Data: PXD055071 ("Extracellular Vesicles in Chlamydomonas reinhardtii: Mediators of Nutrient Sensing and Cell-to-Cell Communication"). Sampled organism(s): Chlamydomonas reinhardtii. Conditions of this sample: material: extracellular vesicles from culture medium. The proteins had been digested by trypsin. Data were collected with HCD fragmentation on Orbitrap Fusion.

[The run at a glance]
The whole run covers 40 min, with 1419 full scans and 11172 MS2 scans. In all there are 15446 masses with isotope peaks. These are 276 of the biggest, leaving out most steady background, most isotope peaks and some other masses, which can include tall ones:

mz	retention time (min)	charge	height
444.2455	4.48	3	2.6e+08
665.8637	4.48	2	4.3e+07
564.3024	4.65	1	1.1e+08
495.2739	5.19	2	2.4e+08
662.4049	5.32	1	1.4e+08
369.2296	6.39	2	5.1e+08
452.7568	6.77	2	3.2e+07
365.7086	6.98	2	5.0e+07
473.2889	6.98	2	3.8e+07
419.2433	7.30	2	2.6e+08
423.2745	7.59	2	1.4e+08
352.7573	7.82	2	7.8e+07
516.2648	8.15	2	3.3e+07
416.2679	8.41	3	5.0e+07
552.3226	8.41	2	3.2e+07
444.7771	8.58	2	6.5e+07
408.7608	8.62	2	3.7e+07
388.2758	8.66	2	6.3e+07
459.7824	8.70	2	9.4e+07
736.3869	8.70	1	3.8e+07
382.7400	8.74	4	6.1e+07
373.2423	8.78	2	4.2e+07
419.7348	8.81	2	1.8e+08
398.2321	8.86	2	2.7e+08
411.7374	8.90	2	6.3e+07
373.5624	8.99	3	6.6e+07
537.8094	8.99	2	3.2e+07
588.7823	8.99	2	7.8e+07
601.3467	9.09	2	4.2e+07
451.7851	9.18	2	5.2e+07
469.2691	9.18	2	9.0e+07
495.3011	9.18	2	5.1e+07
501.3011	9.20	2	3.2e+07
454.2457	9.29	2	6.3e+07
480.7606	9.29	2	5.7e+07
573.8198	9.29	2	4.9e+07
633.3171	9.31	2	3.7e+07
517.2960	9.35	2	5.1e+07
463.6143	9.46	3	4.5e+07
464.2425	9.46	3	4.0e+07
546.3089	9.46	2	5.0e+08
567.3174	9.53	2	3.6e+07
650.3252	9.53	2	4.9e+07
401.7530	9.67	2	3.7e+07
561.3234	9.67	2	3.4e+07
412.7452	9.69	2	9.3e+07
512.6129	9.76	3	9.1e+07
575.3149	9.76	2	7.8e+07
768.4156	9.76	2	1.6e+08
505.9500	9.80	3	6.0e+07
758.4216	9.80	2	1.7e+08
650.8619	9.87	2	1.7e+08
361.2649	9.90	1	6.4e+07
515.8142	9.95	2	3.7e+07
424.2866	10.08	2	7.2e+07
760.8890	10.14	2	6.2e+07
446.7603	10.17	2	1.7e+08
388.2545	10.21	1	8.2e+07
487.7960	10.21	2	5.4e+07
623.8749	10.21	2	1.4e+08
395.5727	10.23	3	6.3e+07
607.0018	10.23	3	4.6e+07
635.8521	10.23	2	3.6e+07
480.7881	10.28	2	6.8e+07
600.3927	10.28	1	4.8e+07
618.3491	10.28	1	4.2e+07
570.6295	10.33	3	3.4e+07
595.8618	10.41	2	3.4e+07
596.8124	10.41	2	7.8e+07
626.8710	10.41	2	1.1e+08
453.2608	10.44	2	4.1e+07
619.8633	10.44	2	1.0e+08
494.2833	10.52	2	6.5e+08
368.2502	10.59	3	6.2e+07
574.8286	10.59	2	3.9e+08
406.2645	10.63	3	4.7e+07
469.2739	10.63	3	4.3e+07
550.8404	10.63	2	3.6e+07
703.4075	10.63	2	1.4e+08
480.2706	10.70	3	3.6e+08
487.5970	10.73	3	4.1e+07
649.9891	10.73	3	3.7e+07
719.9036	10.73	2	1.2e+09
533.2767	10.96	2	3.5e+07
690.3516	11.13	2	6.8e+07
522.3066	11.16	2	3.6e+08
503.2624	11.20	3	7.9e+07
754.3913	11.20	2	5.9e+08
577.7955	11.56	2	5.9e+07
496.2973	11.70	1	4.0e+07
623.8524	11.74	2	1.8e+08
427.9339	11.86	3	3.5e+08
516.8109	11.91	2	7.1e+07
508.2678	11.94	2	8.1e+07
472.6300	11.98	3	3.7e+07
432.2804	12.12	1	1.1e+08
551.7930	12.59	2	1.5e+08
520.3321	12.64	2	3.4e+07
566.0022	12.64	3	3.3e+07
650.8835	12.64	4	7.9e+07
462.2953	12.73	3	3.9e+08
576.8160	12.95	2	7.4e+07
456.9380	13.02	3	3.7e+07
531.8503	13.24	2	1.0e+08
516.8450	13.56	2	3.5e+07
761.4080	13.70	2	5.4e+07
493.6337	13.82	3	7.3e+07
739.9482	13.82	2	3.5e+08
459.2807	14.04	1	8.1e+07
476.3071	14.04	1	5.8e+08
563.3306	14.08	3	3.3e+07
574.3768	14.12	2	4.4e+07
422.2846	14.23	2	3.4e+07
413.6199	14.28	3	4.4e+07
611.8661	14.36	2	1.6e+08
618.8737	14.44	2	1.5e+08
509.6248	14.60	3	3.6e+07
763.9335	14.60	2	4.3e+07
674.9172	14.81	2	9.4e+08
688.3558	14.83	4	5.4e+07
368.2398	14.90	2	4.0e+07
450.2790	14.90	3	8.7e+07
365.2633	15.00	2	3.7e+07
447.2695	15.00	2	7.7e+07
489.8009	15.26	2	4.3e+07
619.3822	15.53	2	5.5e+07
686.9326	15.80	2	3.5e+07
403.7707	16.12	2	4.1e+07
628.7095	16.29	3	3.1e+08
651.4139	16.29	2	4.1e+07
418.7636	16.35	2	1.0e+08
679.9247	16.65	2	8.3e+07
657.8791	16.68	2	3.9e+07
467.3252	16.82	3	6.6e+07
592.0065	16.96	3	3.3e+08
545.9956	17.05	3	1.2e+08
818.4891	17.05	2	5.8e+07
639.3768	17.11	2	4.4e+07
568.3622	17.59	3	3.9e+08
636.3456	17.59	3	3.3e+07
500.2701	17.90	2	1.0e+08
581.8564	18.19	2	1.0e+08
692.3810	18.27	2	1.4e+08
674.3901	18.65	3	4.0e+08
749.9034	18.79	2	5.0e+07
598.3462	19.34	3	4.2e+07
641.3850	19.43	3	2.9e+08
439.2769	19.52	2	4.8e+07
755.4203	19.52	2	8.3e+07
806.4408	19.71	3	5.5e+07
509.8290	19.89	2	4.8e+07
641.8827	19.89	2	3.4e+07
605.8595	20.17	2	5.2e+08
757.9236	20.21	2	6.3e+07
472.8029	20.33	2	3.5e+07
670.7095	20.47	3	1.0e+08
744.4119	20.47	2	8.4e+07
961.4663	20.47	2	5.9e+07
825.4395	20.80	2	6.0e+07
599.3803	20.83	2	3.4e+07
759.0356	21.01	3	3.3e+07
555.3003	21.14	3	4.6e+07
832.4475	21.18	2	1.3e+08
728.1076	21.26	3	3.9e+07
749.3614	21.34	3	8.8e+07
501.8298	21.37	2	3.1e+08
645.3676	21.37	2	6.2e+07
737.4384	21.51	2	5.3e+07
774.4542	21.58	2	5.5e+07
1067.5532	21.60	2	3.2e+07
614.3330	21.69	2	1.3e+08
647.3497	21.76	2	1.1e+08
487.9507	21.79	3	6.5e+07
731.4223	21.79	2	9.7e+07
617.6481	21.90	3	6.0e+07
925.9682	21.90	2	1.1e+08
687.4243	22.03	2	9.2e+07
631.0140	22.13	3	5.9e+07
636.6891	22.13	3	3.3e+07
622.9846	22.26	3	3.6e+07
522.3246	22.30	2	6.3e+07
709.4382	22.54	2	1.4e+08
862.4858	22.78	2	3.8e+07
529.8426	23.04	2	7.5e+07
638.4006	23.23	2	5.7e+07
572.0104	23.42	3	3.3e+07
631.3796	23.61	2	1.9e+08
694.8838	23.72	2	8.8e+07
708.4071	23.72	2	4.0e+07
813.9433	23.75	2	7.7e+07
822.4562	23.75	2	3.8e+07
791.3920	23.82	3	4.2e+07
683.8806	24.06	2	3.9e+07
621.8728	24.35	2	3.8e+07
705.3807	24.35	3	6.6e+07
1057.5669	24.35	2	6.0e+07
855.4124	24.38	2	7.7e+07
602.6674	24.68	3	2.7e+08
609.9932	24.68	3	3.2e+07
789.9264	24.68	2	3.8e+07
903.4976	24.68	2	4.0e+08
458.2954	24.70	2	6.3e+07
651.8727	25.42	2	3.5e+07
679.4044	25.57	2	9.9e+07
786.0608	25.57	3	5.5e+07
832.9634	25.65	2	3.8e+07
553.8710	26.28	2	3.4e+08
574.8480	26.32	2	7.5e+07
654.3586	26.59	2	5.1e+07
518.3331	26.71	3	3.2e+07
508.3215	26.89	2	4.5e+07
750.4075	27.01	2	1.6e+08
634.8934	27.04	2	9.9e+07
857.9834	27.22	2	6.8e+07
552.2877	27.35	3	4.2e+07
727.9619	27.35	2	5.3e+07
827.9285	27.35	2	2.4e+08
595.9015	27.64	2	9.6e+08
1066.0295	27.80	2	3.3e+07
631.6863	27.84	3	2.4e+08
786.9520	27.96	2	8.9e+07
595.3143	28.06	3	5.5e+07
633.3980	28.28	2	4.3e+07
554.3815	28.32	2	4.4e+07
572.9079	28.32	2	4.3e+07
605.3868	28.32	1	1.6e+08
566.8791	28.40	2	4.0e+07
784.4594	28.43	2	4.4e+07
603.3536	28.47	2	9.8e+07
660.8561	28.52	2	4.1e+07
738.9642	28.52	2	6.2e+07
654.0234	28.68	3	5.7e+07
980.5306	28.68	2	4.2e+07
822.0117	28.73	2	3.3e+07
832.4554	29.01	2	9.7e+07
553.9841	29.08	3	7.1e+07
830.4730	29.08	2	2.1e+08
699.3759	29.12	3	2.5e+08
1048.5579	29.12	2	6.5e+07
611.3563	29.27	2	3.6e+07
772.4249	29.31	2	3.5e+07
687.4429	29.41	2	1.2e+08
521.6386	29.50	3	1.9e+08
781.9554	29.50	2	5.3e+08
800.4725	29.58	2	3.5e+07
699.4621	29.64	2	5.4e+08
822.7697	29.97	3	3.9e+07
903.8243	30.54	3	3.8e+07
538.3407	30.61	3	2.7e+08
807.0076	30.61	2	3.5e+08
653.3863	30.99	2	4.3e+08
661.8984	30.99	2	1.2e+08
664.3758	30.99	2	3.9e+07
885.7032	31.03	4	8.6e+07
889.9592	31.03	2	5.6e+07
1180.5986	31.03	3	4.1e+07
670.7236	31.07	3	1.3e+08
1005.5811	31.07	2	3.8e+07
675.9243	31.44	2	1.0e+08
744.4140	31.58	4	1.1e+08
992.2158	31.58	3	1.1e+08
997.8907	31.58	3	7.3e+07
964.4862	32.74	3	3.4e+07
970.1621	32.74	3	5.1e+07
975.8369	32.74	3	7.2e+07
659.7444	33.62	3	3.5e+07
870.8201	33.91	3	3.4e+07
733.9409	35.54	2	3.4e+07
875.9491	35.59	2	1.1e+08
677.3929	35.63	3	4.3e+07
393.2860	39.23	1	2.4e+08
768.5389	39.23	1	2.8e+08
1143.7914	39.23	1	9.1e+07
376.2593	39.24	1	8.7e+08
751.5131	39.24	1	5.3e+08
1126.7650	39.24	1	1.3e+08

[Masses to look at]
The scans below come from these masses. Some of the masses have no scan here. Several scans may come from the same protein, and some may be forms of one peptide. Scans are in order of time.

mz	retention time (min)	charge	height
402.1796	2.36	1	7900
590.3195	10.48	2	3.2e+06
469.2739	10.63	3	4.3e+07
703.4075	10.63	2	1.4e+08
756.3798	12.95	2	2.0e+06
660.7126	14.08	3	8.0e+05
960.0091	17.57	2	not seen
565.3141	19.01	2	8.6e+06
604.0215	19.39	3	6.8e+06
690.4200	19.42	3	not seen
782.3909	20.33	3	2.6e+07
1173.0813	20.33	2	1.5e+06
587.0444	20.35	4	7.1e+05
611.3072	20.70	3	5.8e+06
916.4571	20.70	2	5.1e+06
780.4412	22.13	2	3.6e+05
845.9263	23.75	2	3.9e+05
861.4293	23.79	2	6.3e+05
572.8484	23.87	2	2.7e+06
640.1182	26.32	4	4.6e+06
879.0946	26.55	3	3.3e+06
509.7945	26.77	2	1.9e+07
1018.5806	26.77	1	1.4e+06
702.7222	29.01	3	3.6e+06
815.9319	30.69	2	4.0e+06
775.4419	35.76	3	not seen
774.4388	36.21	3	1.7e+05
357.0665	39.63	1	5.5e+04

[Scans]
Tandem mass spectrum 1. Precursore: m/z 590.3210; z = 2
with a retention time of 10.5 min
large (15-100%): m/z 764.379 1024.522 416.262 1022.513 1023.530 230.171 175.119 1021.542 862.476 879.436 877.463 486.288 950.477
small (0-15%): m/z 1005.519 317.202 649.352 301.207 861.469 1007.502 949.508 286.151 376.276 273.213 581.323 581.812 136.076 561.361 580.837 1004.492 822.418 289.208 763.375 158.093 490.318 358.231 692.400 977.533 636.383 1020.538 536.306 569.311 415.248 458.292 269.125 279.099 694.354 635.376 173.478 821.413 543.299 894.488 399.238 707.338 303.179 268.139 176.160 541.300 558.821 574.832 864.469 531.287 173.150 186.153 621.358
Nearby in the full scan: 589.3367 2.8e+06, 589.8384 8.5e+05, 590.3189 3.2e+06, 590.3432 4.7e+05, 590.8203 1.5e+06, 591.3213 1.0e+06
Labelled peaks: y1 +R = 175.119, y2 +Q = 303.179, y3 +L = 416.262, y4 +D = 531.287, y5 +Y = 694.354, y7 +GA = 822.418, y8 +G = 879.436, b1 +(+229.16)-A = 301.207, b2 +G = 358.231, b3 +G = 415.248, b4 +A = 486.288, b5 +Y = 649.352, b6 +D = 764.379, b7 +L = 877.463, b8 +Q = 1005.519, y1-17 = 158.093, y2-17 = 286.151, y3-17 = 399.238, a1 = 273.213, a4 = 458.292, a5 = 621.358, a8 = 977.533, prec-17(2+) = 581.812, YD internal = 279.099, Y immonium = 136.076, whole tag = 230.171
Assignment: (+229.16)-AGGAYDLQR
How sure: 99%
Other contenders: none found

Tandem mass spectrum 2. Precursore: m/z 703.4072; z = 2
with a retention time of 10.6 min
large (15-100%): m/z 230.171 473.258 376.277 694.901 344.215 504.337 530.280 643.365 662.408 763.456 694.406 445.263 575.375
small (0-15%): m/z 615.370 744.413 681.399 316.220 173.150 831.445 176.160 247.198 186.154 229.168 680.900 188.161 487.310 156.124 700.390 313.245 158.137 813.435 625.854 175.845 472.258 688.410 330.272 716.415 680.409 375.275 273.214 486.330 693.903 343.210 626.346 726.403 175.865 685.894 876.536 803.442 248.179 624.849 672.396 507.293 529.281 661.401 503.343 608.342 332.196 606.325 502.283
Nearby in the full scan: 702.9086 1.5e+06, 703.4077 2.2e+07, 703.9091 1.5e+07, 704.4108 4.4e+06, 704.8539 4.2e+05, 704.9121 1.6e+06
Labelled peaks: y1 +K(+229.16) = 376.277, y2 +Q = 504.337, y3 +A = 575.375, y4 +S = 662.408, y5 +T = 763.456, y6 +L = 876.536, b1 +(+229.16)-N = 344.215, b2 +E = 473.258, b3 +G = 530.280, b4 +L = 643.365, b5 +T = 744.413, b6 +S = 831.445, y2-18 = 486.330, y2-17 = 487.310, b5-18 = 726.403, b6-18 = 813.435, a1 = 316.220, a2 = 445.263, a3 = 502.283, a4 = 615.370, a5 = 716.415, prec-18(2+) = 694.406, prec-17(2+) = 694.901, whole tag = 230.171
Assignment: (+229.16)-NEGLTSAQK(+229.16)
How sure: 99%
Other contenders: none found

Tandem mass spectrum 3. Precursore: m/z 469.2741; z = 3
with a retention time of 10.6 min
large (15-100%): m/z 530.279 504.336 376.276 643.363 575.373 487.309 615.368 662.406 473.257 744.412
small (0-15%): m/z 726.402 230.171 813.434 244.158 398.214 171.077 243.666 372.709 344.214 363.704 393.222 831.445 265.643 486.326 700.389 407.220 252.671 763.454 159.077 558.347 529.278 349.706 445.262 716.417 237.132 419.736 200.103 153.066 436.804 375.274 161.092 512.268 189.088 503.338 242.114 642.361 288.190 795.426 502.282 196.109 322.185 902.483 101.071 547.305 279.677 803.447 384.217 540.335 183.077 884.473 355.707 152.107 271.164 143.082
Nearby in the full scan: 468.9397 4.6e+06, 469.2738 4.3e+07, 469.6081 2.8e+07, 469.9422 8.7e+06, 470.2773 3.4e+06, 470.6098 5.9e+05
Same neutral mass as scan 2, in a different charge state and at about the same time. Recurring here: that scan's b4, b5, b6, y1, y2, y3, y4 and y5.
Labelled peaks: y1 +K(+229.16) = 376.276, y2 +Q = 504.336, y2(2+) = 252.671, y3 +A = 575.373, y3(2+) = 288.190, y4 +S = 662.406, y5 +T = 763.454, b1 +(+229.16)-N = 344.214, b2 +E = 473.257, b3 +G = 530.279, b4 +L = 643.363, b5 +T = 744.412, b6 +S = 831.445, b7 +A = 902.483, y2-18 = 486.326, y2-17 = 487.309, y2-17(2+) = 244.158, y3-17 = 558.347, y3-17(2+) = 279.677, b3-18 = 512.268, b5-18 = 726.402, b6-18 = 813.434, b7-18 = 884.473, a2 = 445.262, a3 = 502.282, a4 = 615.368, a5 = 716.417, a6 = 803.447, SA internal = 159.077, TS-28 internal = 161.092, TS-18 internal = 171.077, TS internal = 189.088, AQ internal = 200.103, Q immonium = 101.071, whole tag = 230.171
Assignment: (+229.16)-NEGLTSAQK(+229.16)
How sure: 99%
Other contenders: none found

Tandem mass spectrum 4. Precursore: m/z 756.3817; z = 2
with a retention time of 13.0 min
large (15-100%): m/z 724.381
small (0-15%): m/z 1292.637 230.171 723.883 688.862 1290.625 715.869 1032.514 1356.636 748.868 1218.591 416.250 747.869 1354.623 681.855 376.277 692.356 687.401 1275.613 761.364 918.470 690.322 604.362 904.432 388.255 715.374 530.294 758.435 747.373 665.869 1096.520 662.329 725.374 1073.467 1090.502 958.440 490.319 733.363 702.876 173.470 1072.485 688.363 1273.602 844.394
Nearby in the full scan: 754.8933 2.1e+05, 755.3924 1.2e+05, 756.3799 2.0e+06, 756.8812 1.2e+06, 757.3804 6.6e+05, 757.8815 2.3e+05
Labelled peaks: y1 +K(+229.16) = 376.277, y2 +N = 490.319, y3 +N = 604.362, y7 = 1096.520, b1 +(+229.16)-W = 416.250, b2 +N = 530.294, b3 +C(+57.02) = 690.322, b4 +A = 761.364, y4-64 = 687.401, y5-64 = 758.435, y6-64 = 918.470, y7-64 = 1032.514, b5-64 = 844.394, b6-64 = 958.440, b7-64 = 1072.485, a1 = 388.255, a3 = 662.329, a4 = 733.363, prec-64(2+) = 724.381, prec-18(2+) = 747.373, prec-17(2+) = 747.869, whole tag = 230.171
Assignment: (+229.16)-WNC(+57.02)AM(+15.99)NNK(+229.16)
How sure: 90%
Other contenders: none found

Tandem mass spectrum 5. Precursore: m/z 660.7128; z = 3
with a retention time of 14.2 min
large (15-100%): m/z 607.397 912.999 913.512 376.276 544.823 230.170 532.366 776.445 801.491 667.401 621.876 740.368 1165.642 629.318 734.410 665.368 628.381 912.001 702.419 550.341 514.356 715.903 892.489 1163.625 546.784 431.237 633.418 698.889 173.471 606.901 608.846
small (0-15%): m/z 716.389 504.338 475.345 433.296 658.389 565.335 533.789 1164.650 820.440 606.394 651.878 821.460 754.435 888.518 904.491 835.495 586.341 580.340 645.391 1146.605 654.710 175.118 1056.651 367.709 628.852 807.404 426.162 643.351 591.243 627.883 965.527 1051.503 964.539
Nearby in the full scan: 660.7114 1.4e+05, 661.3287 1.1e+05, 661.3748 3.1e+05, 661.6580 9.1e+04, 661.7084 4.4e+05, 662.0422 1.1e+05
Labelled peaks: y1 +K(+229.16) = 376.276, y3 +SS = 550.341, y4 +D = 665.368, y6 +GV = 821.460, y7 +A = 892.489, b6(2+) = 544.823, b7(2+) +A = 580.340, b8(2+) +G = 608.846, b9(2+) +V = 658.389, b10(2+) +D = 715.903, prec-18(3+) = 654.710, whole tag = 230.170
Assignment: (+229.16)-K(+229.16)EGLSDAGVDSSK(+229.16)
How sure: 99%
Other contenders: none found

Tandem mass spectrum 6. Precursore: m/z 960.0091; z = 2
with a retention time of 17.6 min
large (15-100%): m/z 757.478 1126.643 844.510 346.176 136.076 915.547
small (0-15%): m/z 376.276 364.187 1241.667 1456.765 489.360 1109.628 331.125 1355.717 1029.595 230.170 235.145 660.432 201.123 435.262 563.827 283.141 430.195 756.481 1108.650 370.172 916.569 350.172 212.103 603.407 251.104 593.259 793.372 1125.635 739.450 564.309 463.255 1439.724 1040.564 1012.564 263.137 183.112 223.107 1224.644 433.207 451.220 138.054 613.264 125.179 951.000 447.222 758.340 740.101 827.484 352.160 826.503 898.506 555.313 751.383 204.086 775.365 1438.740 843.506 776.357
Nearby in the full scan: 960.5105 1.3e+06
Labelled peaks: y1 +K(+229.16) = 376.276, y2 +L = 489.360, y3 +N = 603.407, y4 +G = 660.432, y5 +P = 757.478, y6 +S = 844.510, y7 +A = 915.547, y8 +N = 1029.595, y9 +P = 1126.643, y9(2+) = 563.827, y10 +D = 1241.667, y11 +N = 1355.717, y12 +T = 1456.765, b2 +LS = 201.123, b3 +Y = 364.187, b4 +V = 463.255, b5 +T = 564.309, b7 +ND = 793.372, y6-18 = 826.503, y6-17 = 827.484, y8-17 = 1012.564, y9-18 = 1108.650, y9-17 = 1109.628, y9-17(2+) = 555.313, y10-17 = 1224.644, y12-18 = 1438.740, y12-17 = 1439.724, b2-18 = 183.112, b3-18 = 346.176, b7-18 = 775.365, b7-17 = 776.357, a4 = 435.262, prec-18(2+) = 951.000, PN internal = 212.103, SY-28 internal = 223.107, YV-28 internal = 235.145, SY internal = 251.104, YV internal = 263.137, PNA internal = 283.141, TND internal = 331.125, SYV internal = 350.172, PNAS internal = 370.172, VTND internal = 430.195, SYVT internal = 451.220, Y immonium = 136.076, whole tag = 230.170
Assignment: LSYVTNDPNASPGNLK(+229.16)
How sure: 99%
Other contenders: none found

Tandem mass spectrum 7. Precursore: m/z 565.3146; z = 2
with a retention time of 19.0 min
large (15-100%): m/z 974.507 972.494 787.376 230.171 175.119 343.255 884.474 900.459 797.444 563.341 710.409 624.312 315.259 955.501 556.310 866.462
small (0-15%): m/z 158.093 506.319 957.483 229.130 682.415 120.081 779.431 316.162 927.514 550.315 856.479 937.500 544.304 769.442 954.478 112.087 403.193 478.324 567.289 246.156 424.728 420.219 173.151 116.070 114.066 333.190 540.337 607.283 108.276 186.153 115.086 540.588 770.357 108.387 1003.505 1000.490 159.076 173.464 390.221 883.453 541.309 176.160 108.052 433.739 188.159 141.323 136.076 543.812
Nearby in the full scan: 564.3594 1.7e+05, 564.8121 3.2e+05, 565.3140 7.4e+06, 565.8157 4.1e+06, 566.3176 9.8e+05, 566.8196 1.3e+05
Labelled peaks: y1 +R = 175.119, y2 +A = 246.156, y3 +S = 333.190, y4 +S = 420.219, y5 +F = 567.289, y6 +G = 624.312, y7 +Y = 787.376, b1 +(+229.16)-L = 343.255, b2 +Y = 506.319, b3 +G = 563.341, b4 +F = 710.409, b5 +S = 797.444, b6 +S = 884.474, y1-17 = 158.093, y2-17 = 229.130, y3-17 = 316.162, y4-17 = 403.193, y6-17 = 607.283, b5-18 = 779.431, b6-18 = 866.462, b7-18 = 937.500, a1 = 315.259, a2 = 478.324, a4 = 682.415, a5 = 769.442, a6 = 856.479, prec-18(2+) = 556.310, SA internal = 159.076, R-17 immonium = 112.087, F immonium = 120.081, Y immonium = 136.076, whole tag = 230.171
Assignment: (+229.16)-LYGFSSAR
How sure: 99%
Other contenders: none found

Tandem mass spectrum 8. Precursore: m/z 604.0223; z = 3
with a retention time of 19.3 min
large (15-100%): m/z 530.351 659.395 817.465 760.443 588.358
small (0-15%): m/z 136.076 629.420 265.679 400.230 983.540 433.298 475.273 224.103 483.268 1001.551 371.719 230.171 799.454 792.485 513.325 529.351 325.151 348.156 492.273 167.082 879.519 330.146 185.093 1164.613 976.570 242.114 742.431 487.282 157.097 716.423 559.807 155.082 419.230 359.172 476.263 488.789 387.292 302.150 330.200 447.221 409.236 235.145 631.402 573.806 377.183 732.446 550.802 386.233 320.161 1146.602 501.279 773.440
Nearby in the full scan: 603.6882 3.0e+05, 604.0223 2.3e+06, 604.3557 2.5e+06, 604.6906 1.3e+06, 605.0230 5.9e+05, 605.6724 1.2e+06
Labelled peaks: no ion series assigned
Assignment: no peptide assigned

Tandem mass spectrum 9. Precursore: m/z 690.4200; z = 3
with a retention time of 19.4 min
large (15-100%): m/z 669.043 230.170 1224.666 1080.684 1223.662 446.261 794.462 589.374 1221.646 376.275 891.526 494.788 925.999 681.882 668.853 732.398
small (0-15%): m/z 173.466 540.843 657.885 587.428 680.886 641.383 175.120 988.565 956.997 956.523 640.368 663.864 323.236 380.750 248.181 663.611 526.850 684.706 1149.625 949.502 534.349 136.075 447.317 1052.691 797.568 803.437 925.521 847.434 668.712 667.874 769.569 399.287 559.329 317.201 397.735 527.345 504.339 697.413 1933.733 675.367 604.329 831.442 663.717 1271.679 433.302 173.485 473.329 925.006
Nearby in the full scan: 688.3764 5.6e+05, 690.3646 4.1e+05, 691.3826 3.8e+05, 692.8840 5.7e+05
Labelled peaks: y1 +K(+229.16) = 376.275, y2 +A = 447.317, y3 +S = 534.349, y4 +Y = 697.413, y5 +P = 794.462, y5(2+) = 397.735, y6 +P = 891.526, y6(2+) = 446.261, y7 +P = 988.565, y7(2+) = 494.788, y10 +PGE = 1271.679, b1 +(+229.16)-K(+229.16) = 587.428, b3 +PI = 797.568, b3(2+) = 399.287, b6 +PGE = 1080.684, b6(2+) = 540.843, b7(2+) +P = 589.374, a3 = 769.569, a6 = 1052.691, Y immonium = 136.075, whole tag = 230.170
Assignment: (+229.16)-K(+229.16)PIPGEPPPYSAK(+229.16) at M+1
How sure: 99%
Other contenders: none found

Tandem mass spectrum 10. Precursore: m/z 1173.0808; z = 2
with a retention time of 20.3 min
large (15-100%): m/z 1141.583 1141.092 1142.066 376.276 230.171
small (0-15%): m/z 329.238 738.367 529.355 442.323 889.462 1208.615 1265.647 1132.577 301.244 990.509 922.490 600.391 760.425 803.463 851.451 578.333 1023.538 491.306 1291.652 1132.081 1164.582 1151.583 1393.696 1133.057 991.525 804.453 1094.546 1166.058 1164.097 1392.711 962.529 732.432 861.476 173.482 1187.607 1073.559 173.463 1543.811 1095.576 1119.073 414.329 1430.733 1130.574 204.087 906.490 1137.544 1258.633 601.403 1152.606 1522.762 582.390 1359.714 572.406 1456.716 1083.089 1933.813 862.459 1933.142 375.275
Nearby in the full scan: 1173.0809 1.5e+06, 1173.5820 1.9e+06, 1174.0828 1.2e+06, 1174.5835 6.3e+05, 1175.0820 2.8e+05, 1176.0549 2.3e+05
Labelled peaks: y1 +K(+229.16) = 376.276, y2 +D = 491.306, y3 +S = 578.333, y4 +C(+57.02) = 738.367, y5 +I = 851.451, y6 +A = 922.490, y7 +T = 1023.538, y9 +GA = 1151.583, y10 +G = 1208.615, y12 +TM(+15.99) = 1456.716, b1 +(+229.16)-V = 329.238, b2 +L = 442.323, b3 +S = 529.355, b4 +A = 600.391, b5 +C(+57.02) = 760.425, b6 +E = 889.462, b7 +T = 990.509, b8 +M(+15.99) = 1137.544, y11-64 = 1291.652, b4-18 = 582.390, b9-64 = 1130.574, b11-64 = 1258.633, a1 = 301.244, a2 = 414.329, a5 = 732.432, a6 = 861.476, prec-18(2+) = 1164.097, prec-17(2+) = 1164.582, whole tag = 230.171
Assignment: (+229.16)-VLSAC(+57.02)ETM(+15.99)GGATAIC(+57.02)SDK(+229.16)
How sure: 99%
Other contenders: none found

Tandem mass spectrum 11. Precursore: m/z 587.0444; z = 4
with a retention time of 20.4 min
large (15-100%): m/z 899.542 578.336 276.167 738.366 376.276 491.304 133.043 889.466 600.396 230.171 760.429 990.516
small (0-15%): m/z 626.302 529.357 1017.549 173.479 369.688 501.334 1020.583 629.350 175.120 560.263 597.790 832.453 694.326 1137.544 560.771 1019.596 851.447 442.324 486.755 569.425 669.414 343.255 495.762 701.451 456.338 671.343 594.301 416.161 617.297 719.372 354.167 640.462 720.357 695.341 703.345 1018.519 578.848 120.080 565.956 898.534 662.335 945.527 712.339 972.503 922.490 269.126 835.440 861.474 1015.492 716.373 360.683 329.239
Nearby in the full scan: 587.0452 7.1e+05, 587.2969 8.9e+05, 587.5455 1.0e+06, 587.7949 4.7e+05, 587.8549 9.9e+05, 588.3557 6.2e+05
The same neutral mass as scan 10, at another charge and at about the same time. Shared peaks include scan 10's b7, b8, y1, y2, y3, y4, y5 and y6.
Labelled peaks: y1 +K(+229.16) = 376.276, y2 +D = 491.304, y3 +S = 578.336, y4 +C(+57.02) = 738.366, y4(2+) = 369.688, y5 +I = 851.447, y6 +A = 922.490, b1 +(+229.16)-V = 329.239, b2 +L = 442.324, b3 +S = 529.357, b4 +A = 600.396, b5 +C(+57.02) = 760.429, b6 +E = 889.466, b7 +T = 990.516, b8 +M(+15.99) = 1137.544, y4-18 = 720.357, y4-18(2+) = 360.683, b7-18 = 972.503, a6 = 861.474, C(cam) immonium = 133.043, whole tag = 230.171
Assignment: (+229.16)-VLSAC(+57.02)ETM(+15.99)GGATAIC(+57.02)SDK(+229.16)
How sure: 99%
Other contenders: none found

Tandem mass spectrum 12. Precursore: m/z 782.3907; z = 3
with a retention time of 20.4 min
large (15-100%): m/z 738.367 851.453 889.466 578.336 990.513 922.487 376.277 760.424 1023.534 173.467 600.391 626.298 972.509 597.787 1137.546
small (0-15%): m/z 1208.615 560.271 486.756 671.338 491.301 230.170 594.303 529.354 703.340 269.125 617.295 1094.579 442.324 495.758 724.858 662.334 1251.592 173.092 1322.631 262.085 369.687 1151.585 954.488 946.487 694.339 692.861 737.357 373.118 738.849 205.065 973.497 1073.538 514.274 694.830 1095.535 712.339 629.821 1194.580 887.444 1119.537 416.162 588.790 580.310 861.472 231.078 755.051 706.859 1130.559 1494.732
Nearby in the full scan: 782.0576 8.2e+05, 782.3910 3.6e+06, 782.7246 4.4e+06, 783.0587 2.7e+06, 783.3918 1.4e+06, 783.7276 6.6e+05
The same neutral mass as scan 11, in a different charge state and at about the same time. The peaks in common include that scan's b8, y1, y2, y3, y4, y4(2+), y5 and y6.
Labelled peaks: y1 +K(+229.16) = 376.277, y2 +D = 491.301, y3 +S = 578.336, y4 +C(+57.02) = 738.367, y4(2+) = 369.687, y5 +I = 851.453, y6 +A = 922.487, y7 +T = 1023.534, y8 +A = 1094.579, y9 +G = 1151.585, y10 +G = 1208.615, b2 +(+229.16)-VL = 442.324, b3 +S = 529.354, b4 +A = 600.391, b5 +C(+57.02) = 760.424, b6 +E = 889.466, b7 +T = 990.513, b8 +M(+15.99) = 1137.546, b9 +G = 1194.580, b10 +G = 1251.592, b11 +A = 1322.631, b7-18 = 972.509, b8-18 = 1119.537, a6 = 861.472, AT internal = 173.092, M(+15.99)G internal = 205.065, M(+15.99)GG internal = 262.085, whole tag = 230.170
Assignment: (+229.16)-VLSAC(+57.02)ETM(+15.99)GGATAIC(+57.02)SDK(+229.16)
How sure: 99%
Other contenders: none found

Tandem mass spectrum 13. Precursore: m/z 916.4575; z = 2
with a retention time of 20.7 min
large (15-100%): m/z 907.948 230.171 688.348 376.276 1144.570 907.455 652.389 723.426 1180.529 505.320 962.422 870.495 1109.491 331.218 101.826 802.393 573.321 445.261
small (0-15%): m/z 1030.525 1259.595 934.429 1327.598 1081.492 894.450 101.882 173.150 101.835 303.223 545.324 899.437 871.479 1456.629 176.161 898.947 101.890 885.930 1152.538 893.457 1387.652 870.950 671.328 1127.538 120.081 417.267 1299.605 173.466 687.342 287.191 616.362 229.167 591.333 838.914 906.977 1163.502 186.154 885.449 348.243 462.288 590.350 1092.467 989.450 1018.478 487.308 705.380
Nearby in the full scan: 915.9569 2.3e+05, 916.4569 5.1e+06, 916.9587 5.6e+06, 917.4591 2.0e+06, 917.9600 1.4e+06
Labelled peaks: y1 +K(+229.16) = 376.276, y2 +E = 505.320, y3 +F = 652.389, y4 +A = 723.426, y5 +F = 870.495, y6 +C(+57.02) = 1030.525, y7 +N = 1144.570, y8 +D = 1259.595, y9 +Q = 1387.652, b1 +(+229.16)-T = 331.218, b2 +N = 445.261, b3 +Q = 573.321, b4 +D = 688.348, b5 +N = 802.393, b6 +C(+57.02) = 962.422, b7 +F = 1109.491, b8 +A = 1180.529, b9 +F = 1327.598, b10 +E = 1456.629, y2-18 = 487.308, y7-17 = 1127.538, b4-17 = 671.328, b7-17 = 1092.467, b8-17 = 1163.502, a1 = 303.223, a2 = 417.267, a3 = 545.324, a6 = 934.429, a7 = 1081.492, a8 = 1152.538, a9 = 1299.605, prec-18(2+) = 907.455, prec-17(2+) = 907.948, F immonium = 120.081, whole tag = 230.171
Assignment: (+229.16)-TNQDNC(+57.02)FAFEK(+229.16)
How sure: 99%
Other contenders: none found

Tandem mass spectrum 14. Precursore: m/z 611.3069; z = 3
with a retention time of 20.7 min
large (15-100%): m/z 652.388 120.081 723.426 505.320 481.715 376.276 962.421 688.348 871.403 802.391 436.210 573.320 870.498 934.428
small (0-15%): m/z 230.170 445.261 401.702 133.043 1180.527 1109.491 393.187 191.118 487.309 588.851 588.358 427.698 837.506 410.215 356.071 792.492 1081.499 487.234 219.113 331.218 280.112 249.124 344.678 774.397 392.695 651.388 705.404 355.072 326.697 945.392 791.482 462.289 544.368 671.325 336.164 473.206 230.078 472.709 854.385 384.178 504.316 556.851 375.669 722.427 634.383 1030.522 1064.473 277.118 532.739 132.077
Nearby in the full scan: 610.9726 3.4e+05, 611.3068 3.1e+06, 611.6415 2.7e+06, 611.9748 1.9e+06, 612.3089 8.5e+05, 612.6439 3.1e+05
Same neutral mass as scan 13, in a different charge state and at about the same time. The peaks in common include scan 13's b7, b8, y1, y2, y3, y4, y5 and y6.
Labelled peaks: y1 +K(+229.16) = 376.276, y2 +E = 505.320, y3 +F = 652.388, y3(2+) = 326.697, y4 +A = 723.426, y5 +F = 870.498, y6 +C(+57.02) = 1030.522, b1 +(+229.16)-T = 331.218, b2 +N = 445.261, b3 +Q = 573.320, b4 +D = 688.348, b5 +N = 802.391, b6 +C(+57.02) = 962.421, b7 +F = 1109.491, b8 +A = 1180.527, y2-18 = 487.309, y3-18 = 634.383, b4-17 = 671.325, b6-17 = 945.392, a5 = 774.397, a6 = 934.428, a7 = 1081.499, FA-28 internal = 191.118, FA internal = 219.113, DN internal = 230.078, FE-28 internal = 249.124, FE internal = 277.118, F immonium = 120.081, C(cam) immonium = 133.043, whole tag = 230.170
Assignment: (+229.16)-TNQDNC(+57.02)FAFEK(+229.16)
How sure: 99%
Other contenders: none found

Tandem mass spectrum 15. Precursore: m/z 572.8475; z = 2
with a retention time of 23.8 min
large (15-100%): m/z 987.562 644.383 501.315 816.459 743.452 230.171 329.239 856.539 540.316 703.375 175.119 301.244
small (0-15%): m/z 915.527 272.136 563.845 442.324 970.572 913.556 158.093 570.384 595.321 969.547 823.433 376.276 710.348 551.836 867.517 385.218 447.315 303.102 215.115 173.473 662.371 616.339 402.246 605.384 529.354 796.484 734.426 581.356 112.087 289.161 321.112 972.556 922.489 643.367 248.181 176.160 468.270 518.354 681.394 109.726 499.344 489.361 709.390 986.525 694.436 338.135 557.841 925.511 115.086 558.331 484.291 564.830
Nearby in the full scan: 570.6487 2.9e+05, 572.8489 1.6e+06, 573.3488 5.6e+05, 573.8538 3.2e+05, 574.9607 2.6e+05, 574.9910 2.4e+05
Labelled peaks: y1 +R = 175.119, y3 +GG = 289.161, y4 +L = 402.246, y5 +V = 501.315, y6 +D = 616.339, y7 +S = 703.375, y8 +I = 816.459, b1 +(+229.16)-V = 329.239, b2 +I = 442.324, b3 +S = 529.354, b4 +D = 644.383, b5 +V = 743.452, b6 +L = 856.539, b7 +G = 913.556, b8 +G = 970.572, y1-17 = 158.093, y2-17 = 215.115, y3-17 = 272.136, y4-17 = 385.218, y5-17 = 484.291, a1 = 301.244, prec-18(2+) = 563.845, R-17 immonium = 112.087, whole tag = 230.171
Assignment: (+229.16)-VISDVLGGR
How sure: 99%
Other contenders: none found
Apparently also in the isolation window: (+229.16)-AVVAPEAIESAAK(+229.16) [z=3] - y1 = 376.276, y2 = 447.315, b3 = 499.344, y3 = 518.354, b4 = 570.384, y4 = 605.384, y5 = 734.426, b7 = 867.517

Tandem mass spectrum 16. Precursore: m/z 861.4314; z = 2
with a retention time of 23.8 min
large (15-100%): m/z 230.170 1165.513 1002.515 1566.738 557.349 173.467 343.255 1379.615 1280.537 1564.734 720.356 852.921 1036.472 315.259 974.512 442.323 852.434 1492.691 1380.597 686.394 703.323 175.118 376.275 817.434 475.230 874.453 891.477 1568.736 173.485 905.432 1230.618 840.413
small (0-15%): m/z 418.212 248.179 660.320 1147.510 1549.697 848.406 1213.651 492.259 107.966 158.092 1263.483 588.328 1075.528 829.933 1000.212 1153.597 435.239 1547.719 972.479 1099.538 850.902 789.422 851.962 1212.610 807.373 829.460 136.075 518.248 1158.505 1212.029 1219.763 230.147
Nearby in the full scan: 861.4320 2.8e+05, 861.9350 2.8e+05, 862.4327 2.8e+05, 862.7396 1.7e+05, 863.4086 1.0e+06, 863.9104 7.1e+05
Labelled peaks: y1 +R = 175.118, y3 +PY = 435.239, y4 +G = 492.259, y6 +PM = 720.356, y7 +Q = 848.406, y8 +G = 905.432, y9 +M = 1036.472, y10 +E = 1165.513, y11 +D = 1280.537, y12 +V = 1379.615, b1 +(+229.16)-L = 343.255, b2 +V = 442.323, b3 +D = 557.349, b4 +E = 686.394, b5 +M = 817.434, b6 +G = 874.453, b7 +Q = 1002.515, b9 +PM = 1230.618, y1-17 = 158.092, y3-17 = 418.212, y4-17 = 475.230, y6-17 = 703.323, y10-18 = 1147.510, b9-18 = 1212.610, a1 = 315.259, a7 = 974.512, prec-18(2+) = 852.434, prec-17(2+) = 852.921, Y immonium = 136.075, whole tag = 230.170
Assignment: (+229.16)-LVDEMGQPMGPYR
How sure: 99%
Other contenders: none found

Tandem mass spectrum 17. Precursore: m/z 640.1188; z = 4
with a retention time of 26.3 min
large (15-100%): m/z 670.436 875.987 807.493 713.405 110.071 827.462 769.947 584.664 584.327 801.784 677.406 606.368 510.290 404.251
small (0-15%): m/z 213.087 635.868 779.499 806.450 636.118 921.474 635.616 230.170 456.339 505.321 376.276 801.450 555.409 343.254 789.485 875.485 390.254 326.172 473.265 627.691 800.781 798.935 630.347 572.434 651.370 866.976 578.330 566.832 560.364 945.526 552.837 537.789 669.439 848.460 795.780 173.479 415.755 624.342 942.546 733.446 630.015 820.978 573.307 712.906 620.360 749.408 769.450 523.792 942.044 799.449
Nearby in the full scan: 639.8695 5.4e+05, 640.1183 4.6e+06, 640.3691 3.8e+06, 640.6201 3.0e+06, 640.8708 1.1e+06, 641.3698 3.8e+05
Labelled peaks: y1 +K(+229.16) = 376.276, y2 +E = 505.321, y3 +T = 606.368, y4 +A = 677.406, y5 +E = 806.450, y6 +D = 921.474, y8(2+) +FK(+229.16) = 713.405, y9(2+) +I = 769.947, y10(2+) +D = 827.462, y11(2+) +P = 875.987, y11(3+) = 584.327, y12(3+) +H = 630.015, b1 +(+229.16)-L = 343.254, b2 +I = 456.339, b3 +V = 555.409, b4 +D = 670.436, b5 +H = 807.493, b5(2+) = 404.251, b7(2+) +PD = 510.290, b8(2+) +I = 566.832, b12(3+) = 627.691, b13(3+) +A = 651.370, y11-18(2+) = 866.976, b5-18 = 789.485, a5 = 779.499, prec-18(4+) = 635.616, prec-17(4+) = 635.868, PD internal = 213.087, PDI internal = 326.172, FK(+229.16)D internal = 620.360, DIFK(+229.16) internal = 733.446, FK(+229.16)DE internal = 749.408, PDIFK(+229.16)D internal = 945.526, H immonium = 110.071, whole tag = 230.170, y11(3+) isotope = 584.664, y12(3+) isotope = 630.347, prec-17(4+) isotope = 636.118
Assignment: (+229.16)-LIVDHPDIFK(+229.16)DEATEK(+229.16)
How sure: 99%
Other contenders: none found

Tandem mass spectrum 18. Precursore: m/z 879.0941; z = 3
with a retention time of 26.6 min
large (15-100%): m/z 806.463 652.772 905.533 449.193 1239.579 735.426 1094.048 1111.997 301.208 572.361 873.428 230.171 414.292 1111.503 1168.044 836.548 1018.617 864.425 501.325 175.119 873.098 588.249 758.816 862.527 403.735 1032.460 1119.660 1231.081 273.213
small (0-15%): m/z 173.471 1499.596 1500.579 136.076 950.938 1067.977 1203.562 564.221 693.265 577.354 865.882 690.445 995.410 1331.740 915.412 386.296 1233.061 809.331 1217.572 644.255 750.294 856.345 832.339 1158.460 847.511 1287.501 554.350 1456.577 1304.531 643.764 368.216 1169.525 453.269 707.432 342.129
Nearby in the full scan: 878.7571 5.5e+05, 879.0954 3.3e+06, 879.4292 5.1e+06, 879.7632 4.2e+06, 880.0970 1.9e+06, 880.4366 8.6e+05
Labelled peaks: y1 +R = 175.119, y3 +C(+57.02)N = 449.193, y4 +D = 564.221, y5 +E = 693.265, y8(2+) +YYR = 588.249, y9 +E = 1304.531, y9(2+) = 652.772, y11(2+) +PD = 758.816, y12(2+) +T = 809.331, y13(2+) +L = 865.882, y14(2+) +V = 915.412, y15(2+) +A = 950.938, y16(2+) +Y = 1032.460, y17(2+) +A = 1067.977, y18(2+) +S = 1111.503, y19(2+) +I = 1168.044, b1 +(+229.16)-A = 301.208, b2 +I = 414.292, b3 +S = 501.325, b4 +A = 572.361, b5 +Y = 735.426, b6 +A = 806.463, b7 +V = 905.533, b8 +L = 1018.617, b9 +T = 1119.660, b11 +PD = 1331.740, b17(2+) = 1094.048, b19(2+) +C(+57.02)N = 1231.081, y6-17 = 832.339, y7-17 = 995.410, y8-17 = 1158.460, y9-17 = 1287.501, y9-18(2+) = 643.764, y9-17(2+) = 644.255, y11-17 = 1499.596, y11-17(2+) = 750.294, b4-18 = 554.350, a1 = 273.213, a2 = 386.296, a5 = 707.432, prec-18(3+) = 873.098, prec-17(3+) = 873.428, PDE internal = 342.129, Y immonium = 136.076, whole tag = 230.171, y18(2+) isotope = 1111.997
Assignment: (+229.16)-AISAYAVLTPDEYYREDC(+57.02)NR
How sure: 99%
Other contenders: none found

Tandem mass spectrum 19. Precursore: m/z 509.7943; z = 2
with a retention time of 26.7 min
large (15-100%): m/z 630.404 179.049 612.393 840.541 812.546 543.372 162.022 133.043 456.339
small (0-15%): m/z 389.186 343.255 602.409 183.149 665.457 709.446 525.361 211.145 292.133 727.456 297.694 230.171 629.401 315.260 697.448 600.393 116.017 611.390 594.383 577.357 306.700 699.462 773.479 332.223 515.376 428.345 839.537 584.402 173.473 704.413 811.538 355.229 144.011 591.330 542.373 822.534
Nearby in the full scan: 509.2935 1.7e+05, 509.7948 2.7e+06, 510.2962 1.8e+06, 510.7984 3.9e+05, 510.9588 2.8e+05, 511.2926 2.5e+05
Labelled peaks: y1 +C(+57.02) = 179.049, y2 +L = 292.133, y3 +P = 389.186, b1 +(+229.16)-L = 343.255, b2 +L = 456.339, b3 +S = 543.372, b4 +S = 630.404, b5 +P = 727.456, b6 +L = 840.541, b3-18 = 525.361, b4-18 = 612.393, b5-18 = 709.446, b6-18 = 822.534, a1 = 315.260, a2 = 428.345, a3 = 515.376, a4 = 602.409, a5 = 699.462, a6 = 812.546, PL-28 internal = 183.149, PL internal = 211.145, C(cam) immonium = 133.043, whole tag = 230.171
Assignment: (+229.16)-LLSSPLC(+57.02)
How sure: 99%
Other contenders: none found

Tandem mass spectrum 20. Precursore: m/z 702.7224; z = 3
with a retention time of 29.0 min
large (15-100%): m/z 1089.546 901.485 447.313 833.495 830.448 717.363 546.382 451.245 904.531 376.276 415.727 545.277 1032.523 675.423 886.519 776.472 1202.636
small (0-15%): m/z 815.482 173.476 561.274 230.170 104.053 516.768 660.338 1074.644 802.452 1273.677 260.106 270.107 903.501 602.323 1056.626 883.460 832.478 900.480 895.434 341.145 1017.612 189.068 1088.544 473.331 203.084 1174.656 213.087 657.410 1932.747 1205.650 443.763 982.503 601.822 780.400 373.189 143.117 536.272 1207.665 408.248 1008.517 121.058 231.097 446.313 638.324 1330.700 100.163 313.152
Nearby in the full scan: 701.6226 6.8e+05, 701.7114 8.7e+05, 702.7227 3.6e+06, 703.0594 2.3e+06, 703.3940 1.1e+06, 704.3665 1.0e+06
Labelled peaks: y1 +K(+229.16) = 376.276, y2 +A = 447.313, y3 +V = 546.382, y4 +E = 675.423, y5 +T = 776.472, y6 +G = 833.495, y7 +A = 904.531, y8 +I = 1017.612, y9 +G = 1074.644, b3 +(+229.16)-ESD = 561.274, b4 +V = 660.338, b5 +G = 717.363, b6 +L = 830.448, b7 +A = 901.485, b8 +M = 1032.523, b9 +G = 1089.546, b10 +I = 1202.636, b11 +A = 1273.677, b12 +G = 1330.700, y4-18 = 657.410, y6-18 = 815.482, y6-18(2+) = 408.248, y7-18 = 886.519, y7-18(2+) = 443.763, y9-18 = 1056.626, a6 = 802.452, MG internal = 189.068, AM internal = 203.084, TE-18 internal = 213.087, TE internal = 231.097, AMG internal = 260.106, GLAM internal = 373.189, M immonium = 104.053, whole tag = 230.170
Assignment: (+229.16)-ESDVGLAMGIAGTEVAK(+229.16)
How sure: 99%
Other contenders: none found

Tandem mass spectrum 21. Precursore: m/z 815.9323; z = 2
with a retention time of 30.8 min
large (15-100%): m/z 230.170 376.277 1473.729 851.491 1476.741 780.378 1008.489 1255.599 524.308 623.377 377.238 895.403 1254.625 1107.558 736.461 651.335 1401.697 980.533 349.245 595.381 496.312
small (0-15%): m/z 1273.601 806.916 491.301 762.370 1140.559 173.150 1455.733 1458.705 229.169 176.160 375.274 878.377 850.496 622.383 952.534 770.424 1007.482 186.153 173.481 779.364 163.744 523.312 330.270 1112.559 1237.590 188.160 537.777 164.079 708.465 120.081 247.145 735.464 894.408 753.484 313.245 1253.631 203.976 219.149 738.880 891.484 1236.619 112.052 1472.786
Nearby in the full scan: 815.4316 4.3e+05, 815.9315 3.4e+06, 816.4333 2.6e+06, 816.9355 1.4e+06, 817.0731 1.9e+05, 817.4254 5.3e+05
Labelled peaks: y1 +K(+229.16) = 376.277, y2 +D = 491.301, y3 +C(+57.02) = 651.335, y4 +E = 780.378, y5 +D = 895.403, y6 +L = 1008.489, y7 +V = 1107.558, y8 +F = 1254.625, b1 +(+229.16)-F = 377.238, b2 +F = 524.308, b3 +V = 623.377, b4 +L = 736.461, b5 +D = 851.491, b6 +E = 980.533, b7 +C(+57.02) = 1140.559, b8 +D = 1255.599, y4-18 = 762.370, y5-17 = 878.377, y8-18 = 1236.619, a1 = 349.245, a2 = 496.312, a3 = 595.381, a4 = 708.465, a6 = 952.534, FV-28 internal = 219.149, FV internal = 247.145, F immonium = 120.081, whole tag = 230.170
Assignment: (+229.16)-FFVLDEC(+57.02)DK(+229.16)
How sure: 99%
Other contenders: none found

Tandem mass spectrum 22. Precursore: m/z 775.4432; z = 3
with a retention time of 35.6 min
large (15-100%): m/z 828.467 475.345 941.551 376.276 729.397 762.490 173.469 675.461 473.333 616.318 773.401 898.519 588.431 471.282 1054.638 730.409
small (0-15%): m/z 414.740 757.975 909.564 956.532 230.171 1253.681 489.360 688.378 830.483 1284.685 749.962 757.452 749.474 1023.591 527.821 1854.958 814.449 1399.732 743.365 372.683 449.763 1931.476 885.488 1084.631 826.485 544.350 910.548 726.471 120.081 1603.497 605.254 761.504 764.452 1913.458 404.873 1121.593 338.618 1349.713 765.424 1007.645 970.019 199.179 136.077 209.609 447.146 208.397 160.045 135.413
Labelled peaks: y1 +K(+229.16) = 376.276, y2 +V = 475.345, y3 +I = 588.431, y4 +S = 675.461, y5 +S = 762.490, y6 +F = 909.564, y7 +N = 1023.591, y9 +DD = 1253.681, b4 = 616.318, b5 +I = 729.397, y8-17 = 1121.593, y10-17 = 1349.713, F immonium = 120.081, whole tag = 230.171
Assignment: (+229.16)-EAADIIILDDNFSSIVK(+229.16) at M+3
How sure: 99%
Other contenders: none found

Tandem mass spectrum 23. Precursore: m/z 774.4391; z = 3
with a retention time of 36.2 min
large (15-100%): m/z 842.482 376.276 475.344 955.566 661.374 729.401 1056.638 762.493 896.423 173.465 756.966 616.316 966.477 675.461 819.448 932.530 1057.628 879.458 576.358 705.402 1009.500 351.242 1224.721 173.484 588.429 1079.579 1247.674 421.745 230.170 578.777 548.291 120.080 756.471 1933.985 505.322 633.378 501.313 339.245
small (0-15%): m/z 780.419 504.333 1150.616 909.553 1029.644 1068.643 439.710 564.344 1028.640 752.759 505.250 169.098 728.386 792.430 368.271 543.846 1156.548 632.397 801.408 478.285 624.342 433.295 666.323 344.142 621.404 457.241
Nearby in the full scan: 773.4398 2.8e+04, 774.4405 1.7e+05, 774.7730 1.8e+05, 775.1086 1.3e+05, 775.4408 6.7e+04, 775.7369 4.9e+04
Labelled peaks: y1 +K(+229.16) = 376.276, y2 +V = 475.344, y3 +I = 588.429, y4 +S = 675.461, y5 +S = 762.493, y6 +F = 909.553, b4 = 616.316, b5 +I = 729.401, b6 +I = 842.482, b7 +I = 955.566, b8 +L = 1068.643, F immonium = 120.080, whole tag = 230.170
Assignment: (+229.16)-EAADIIILDDNFSSIVK(+229.16)
How sure: 99%
Other contenders: none found

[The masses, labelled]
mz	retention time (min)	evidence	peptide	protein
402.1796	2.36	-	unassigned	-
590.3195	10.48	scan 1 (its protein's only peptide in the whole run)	(+229.16)-AGGAYDLQR	Uncharacterized protein (A0A2K3E0P6) (rests on one peptide)
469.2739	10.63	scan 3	(+229.16)-NEGLTSAQK(+229.16)	Calcium-transporting ATPase (A0A2K3E3U6)
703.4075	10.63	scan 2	(+229.16)-NEGLTSAQK(+229.16)	Calcium-transporting ATPase (A0A2K3E3U6)
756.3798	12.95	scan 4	(+229.16)-WNC(+57.02)AM(+15.99)NNK(+229.16)	Calcium-transporting ATPase (A0A2K3E3U6)
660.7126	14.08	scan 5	(+229.16)-K(+229.16)EGLSDAGVDSSK(+229.16)	Calcium-transporting ATPase (A0A2K3E3U6)
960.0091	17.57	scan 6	LSYVTNDPNASPGNLK(+229.16)	PPM-type phosphatase domain-containing protein (A8HQG8)
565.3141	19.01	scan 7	(+229.16)-LYGFSSAR	Calcium-transporting ATPase (A0A2K3E3U6)
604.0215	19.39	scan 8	unassigned	-
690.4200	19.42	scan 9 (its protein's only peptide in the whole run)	(+229.16)-K(+229.16)PIPGEPPPYSAK(+229.16) at M+1	U-box domain-containing protein (A0A2K3DI85) (rests on one peptide)
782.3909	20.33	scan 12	(+229.16)-VLSAC(+57.02)ETM(+15.99)GGATAIC(+57.02)SDK(+229.16)	Calcium-transporting ATPase (A0A2K3E3U6)
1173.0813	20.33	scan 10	(+229.16)-VLSAC(+57.02)ETM(+15.99)GGATAIC(+57.02)SDK(+229.16)	Calcium-transporting ATPase (A0A2K3E3U6)
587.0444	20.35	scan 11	(+229.16)-VLSAC(+57.02)ETM(+15.99)GGATAIC(+57.02)SDK(+229.16)	Calcium-transporting ATPase (A0A2K3E3U6)
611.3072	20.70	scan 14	(+229.16)-TNQDNC(+57.02)FAFEK(+229.16)	PPM-type phosphatase domain-containing protein (A8HQG8)
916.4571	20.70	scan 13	(+229.16)-TNQDNC(+57.02)FAFEK(+229.16)	PPM-type phosphatase domain-containing protein (A8HQG8)
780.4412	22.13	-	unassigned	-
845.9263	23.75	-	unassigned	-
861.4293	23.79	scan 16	(+229.16)-LVDEMGQPMGPYR	PPM-type phosphatase domain-containing protein (A8HQG8)
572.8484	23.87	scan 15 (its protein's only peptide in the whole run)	(+229.16)-VISDVLGGR	Lupus La protein (A0A2K3CQH8) (rests on one peptide)
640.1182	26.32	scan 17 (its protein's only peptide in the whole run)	(+229.16)-LIVDHPDIFK(+229.16)DEATEK(+229.16)	WW domain-containing protein (A0A2K3D995) (rests on one peptide)
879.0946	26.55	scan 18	(+229.16)-AISAYAVLTPDEYYREDC(+57.02)NR	Calcium-transporting ATPase (A0A2K3E3U6)
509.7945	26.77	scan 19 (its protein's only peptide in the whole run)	(+229.16)-LLSSPLC(+57.02)	Allene oxide cyclase barrel-like domain-containing protein (A8HMY6) (rests on one peptide)
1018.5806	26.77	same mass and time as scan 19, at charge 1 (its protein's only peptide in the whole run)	(+229.16)-LLSSPLC(+57.02)	Allene oxide cyclase barrel-like domain-containing protein (A8HMY6) (rests on one peptide)
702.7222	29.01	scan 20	(+229.16)-ESDVGLAMGIAGTEVAK(+229.16)	Calcium-transporting ATPase (A0A2K3E3U6)
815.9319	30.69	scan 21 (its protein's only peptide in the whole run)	(+229.16)-FFVLDEC(+57.02)DK(+229.16)	RNA helicase (A8JIJ1) (rests on one peptide)
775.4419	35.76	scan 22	(+229.16)-EAADIIILDDNFSSIVK(+229.16) at M+3	Calcium-transporting ATPase (A0A2K3E3U6)
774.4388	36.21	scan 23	(+229.16)-EAADIIILDDNFSSIVK(+229.16)	Calcium-transporting ATPase (A0A2K3E3U6)
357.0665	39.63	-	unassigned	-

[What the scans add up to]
- Scans 2, 3, 4, 5, 7, 10, 11, 12, 18, 20, 22 and 23: 8 peptides of Calcium-transporting ATPase (CHLRE_02g145100v5, A0A2K3E3U6). These scans cover residues 59-71, 363-380, 420-427, 473-480, 693-726, 839-858 and 929-937 of its 1184 residues.
- Scans 6, 13, 14 and 16: 3 peptides of PPM-type phosphatase domain-containing protein (CHLRE_01g030200v5, A8HQG8). These scans cover residues 93-108, 162-172 and 305-317 of its 424 residues.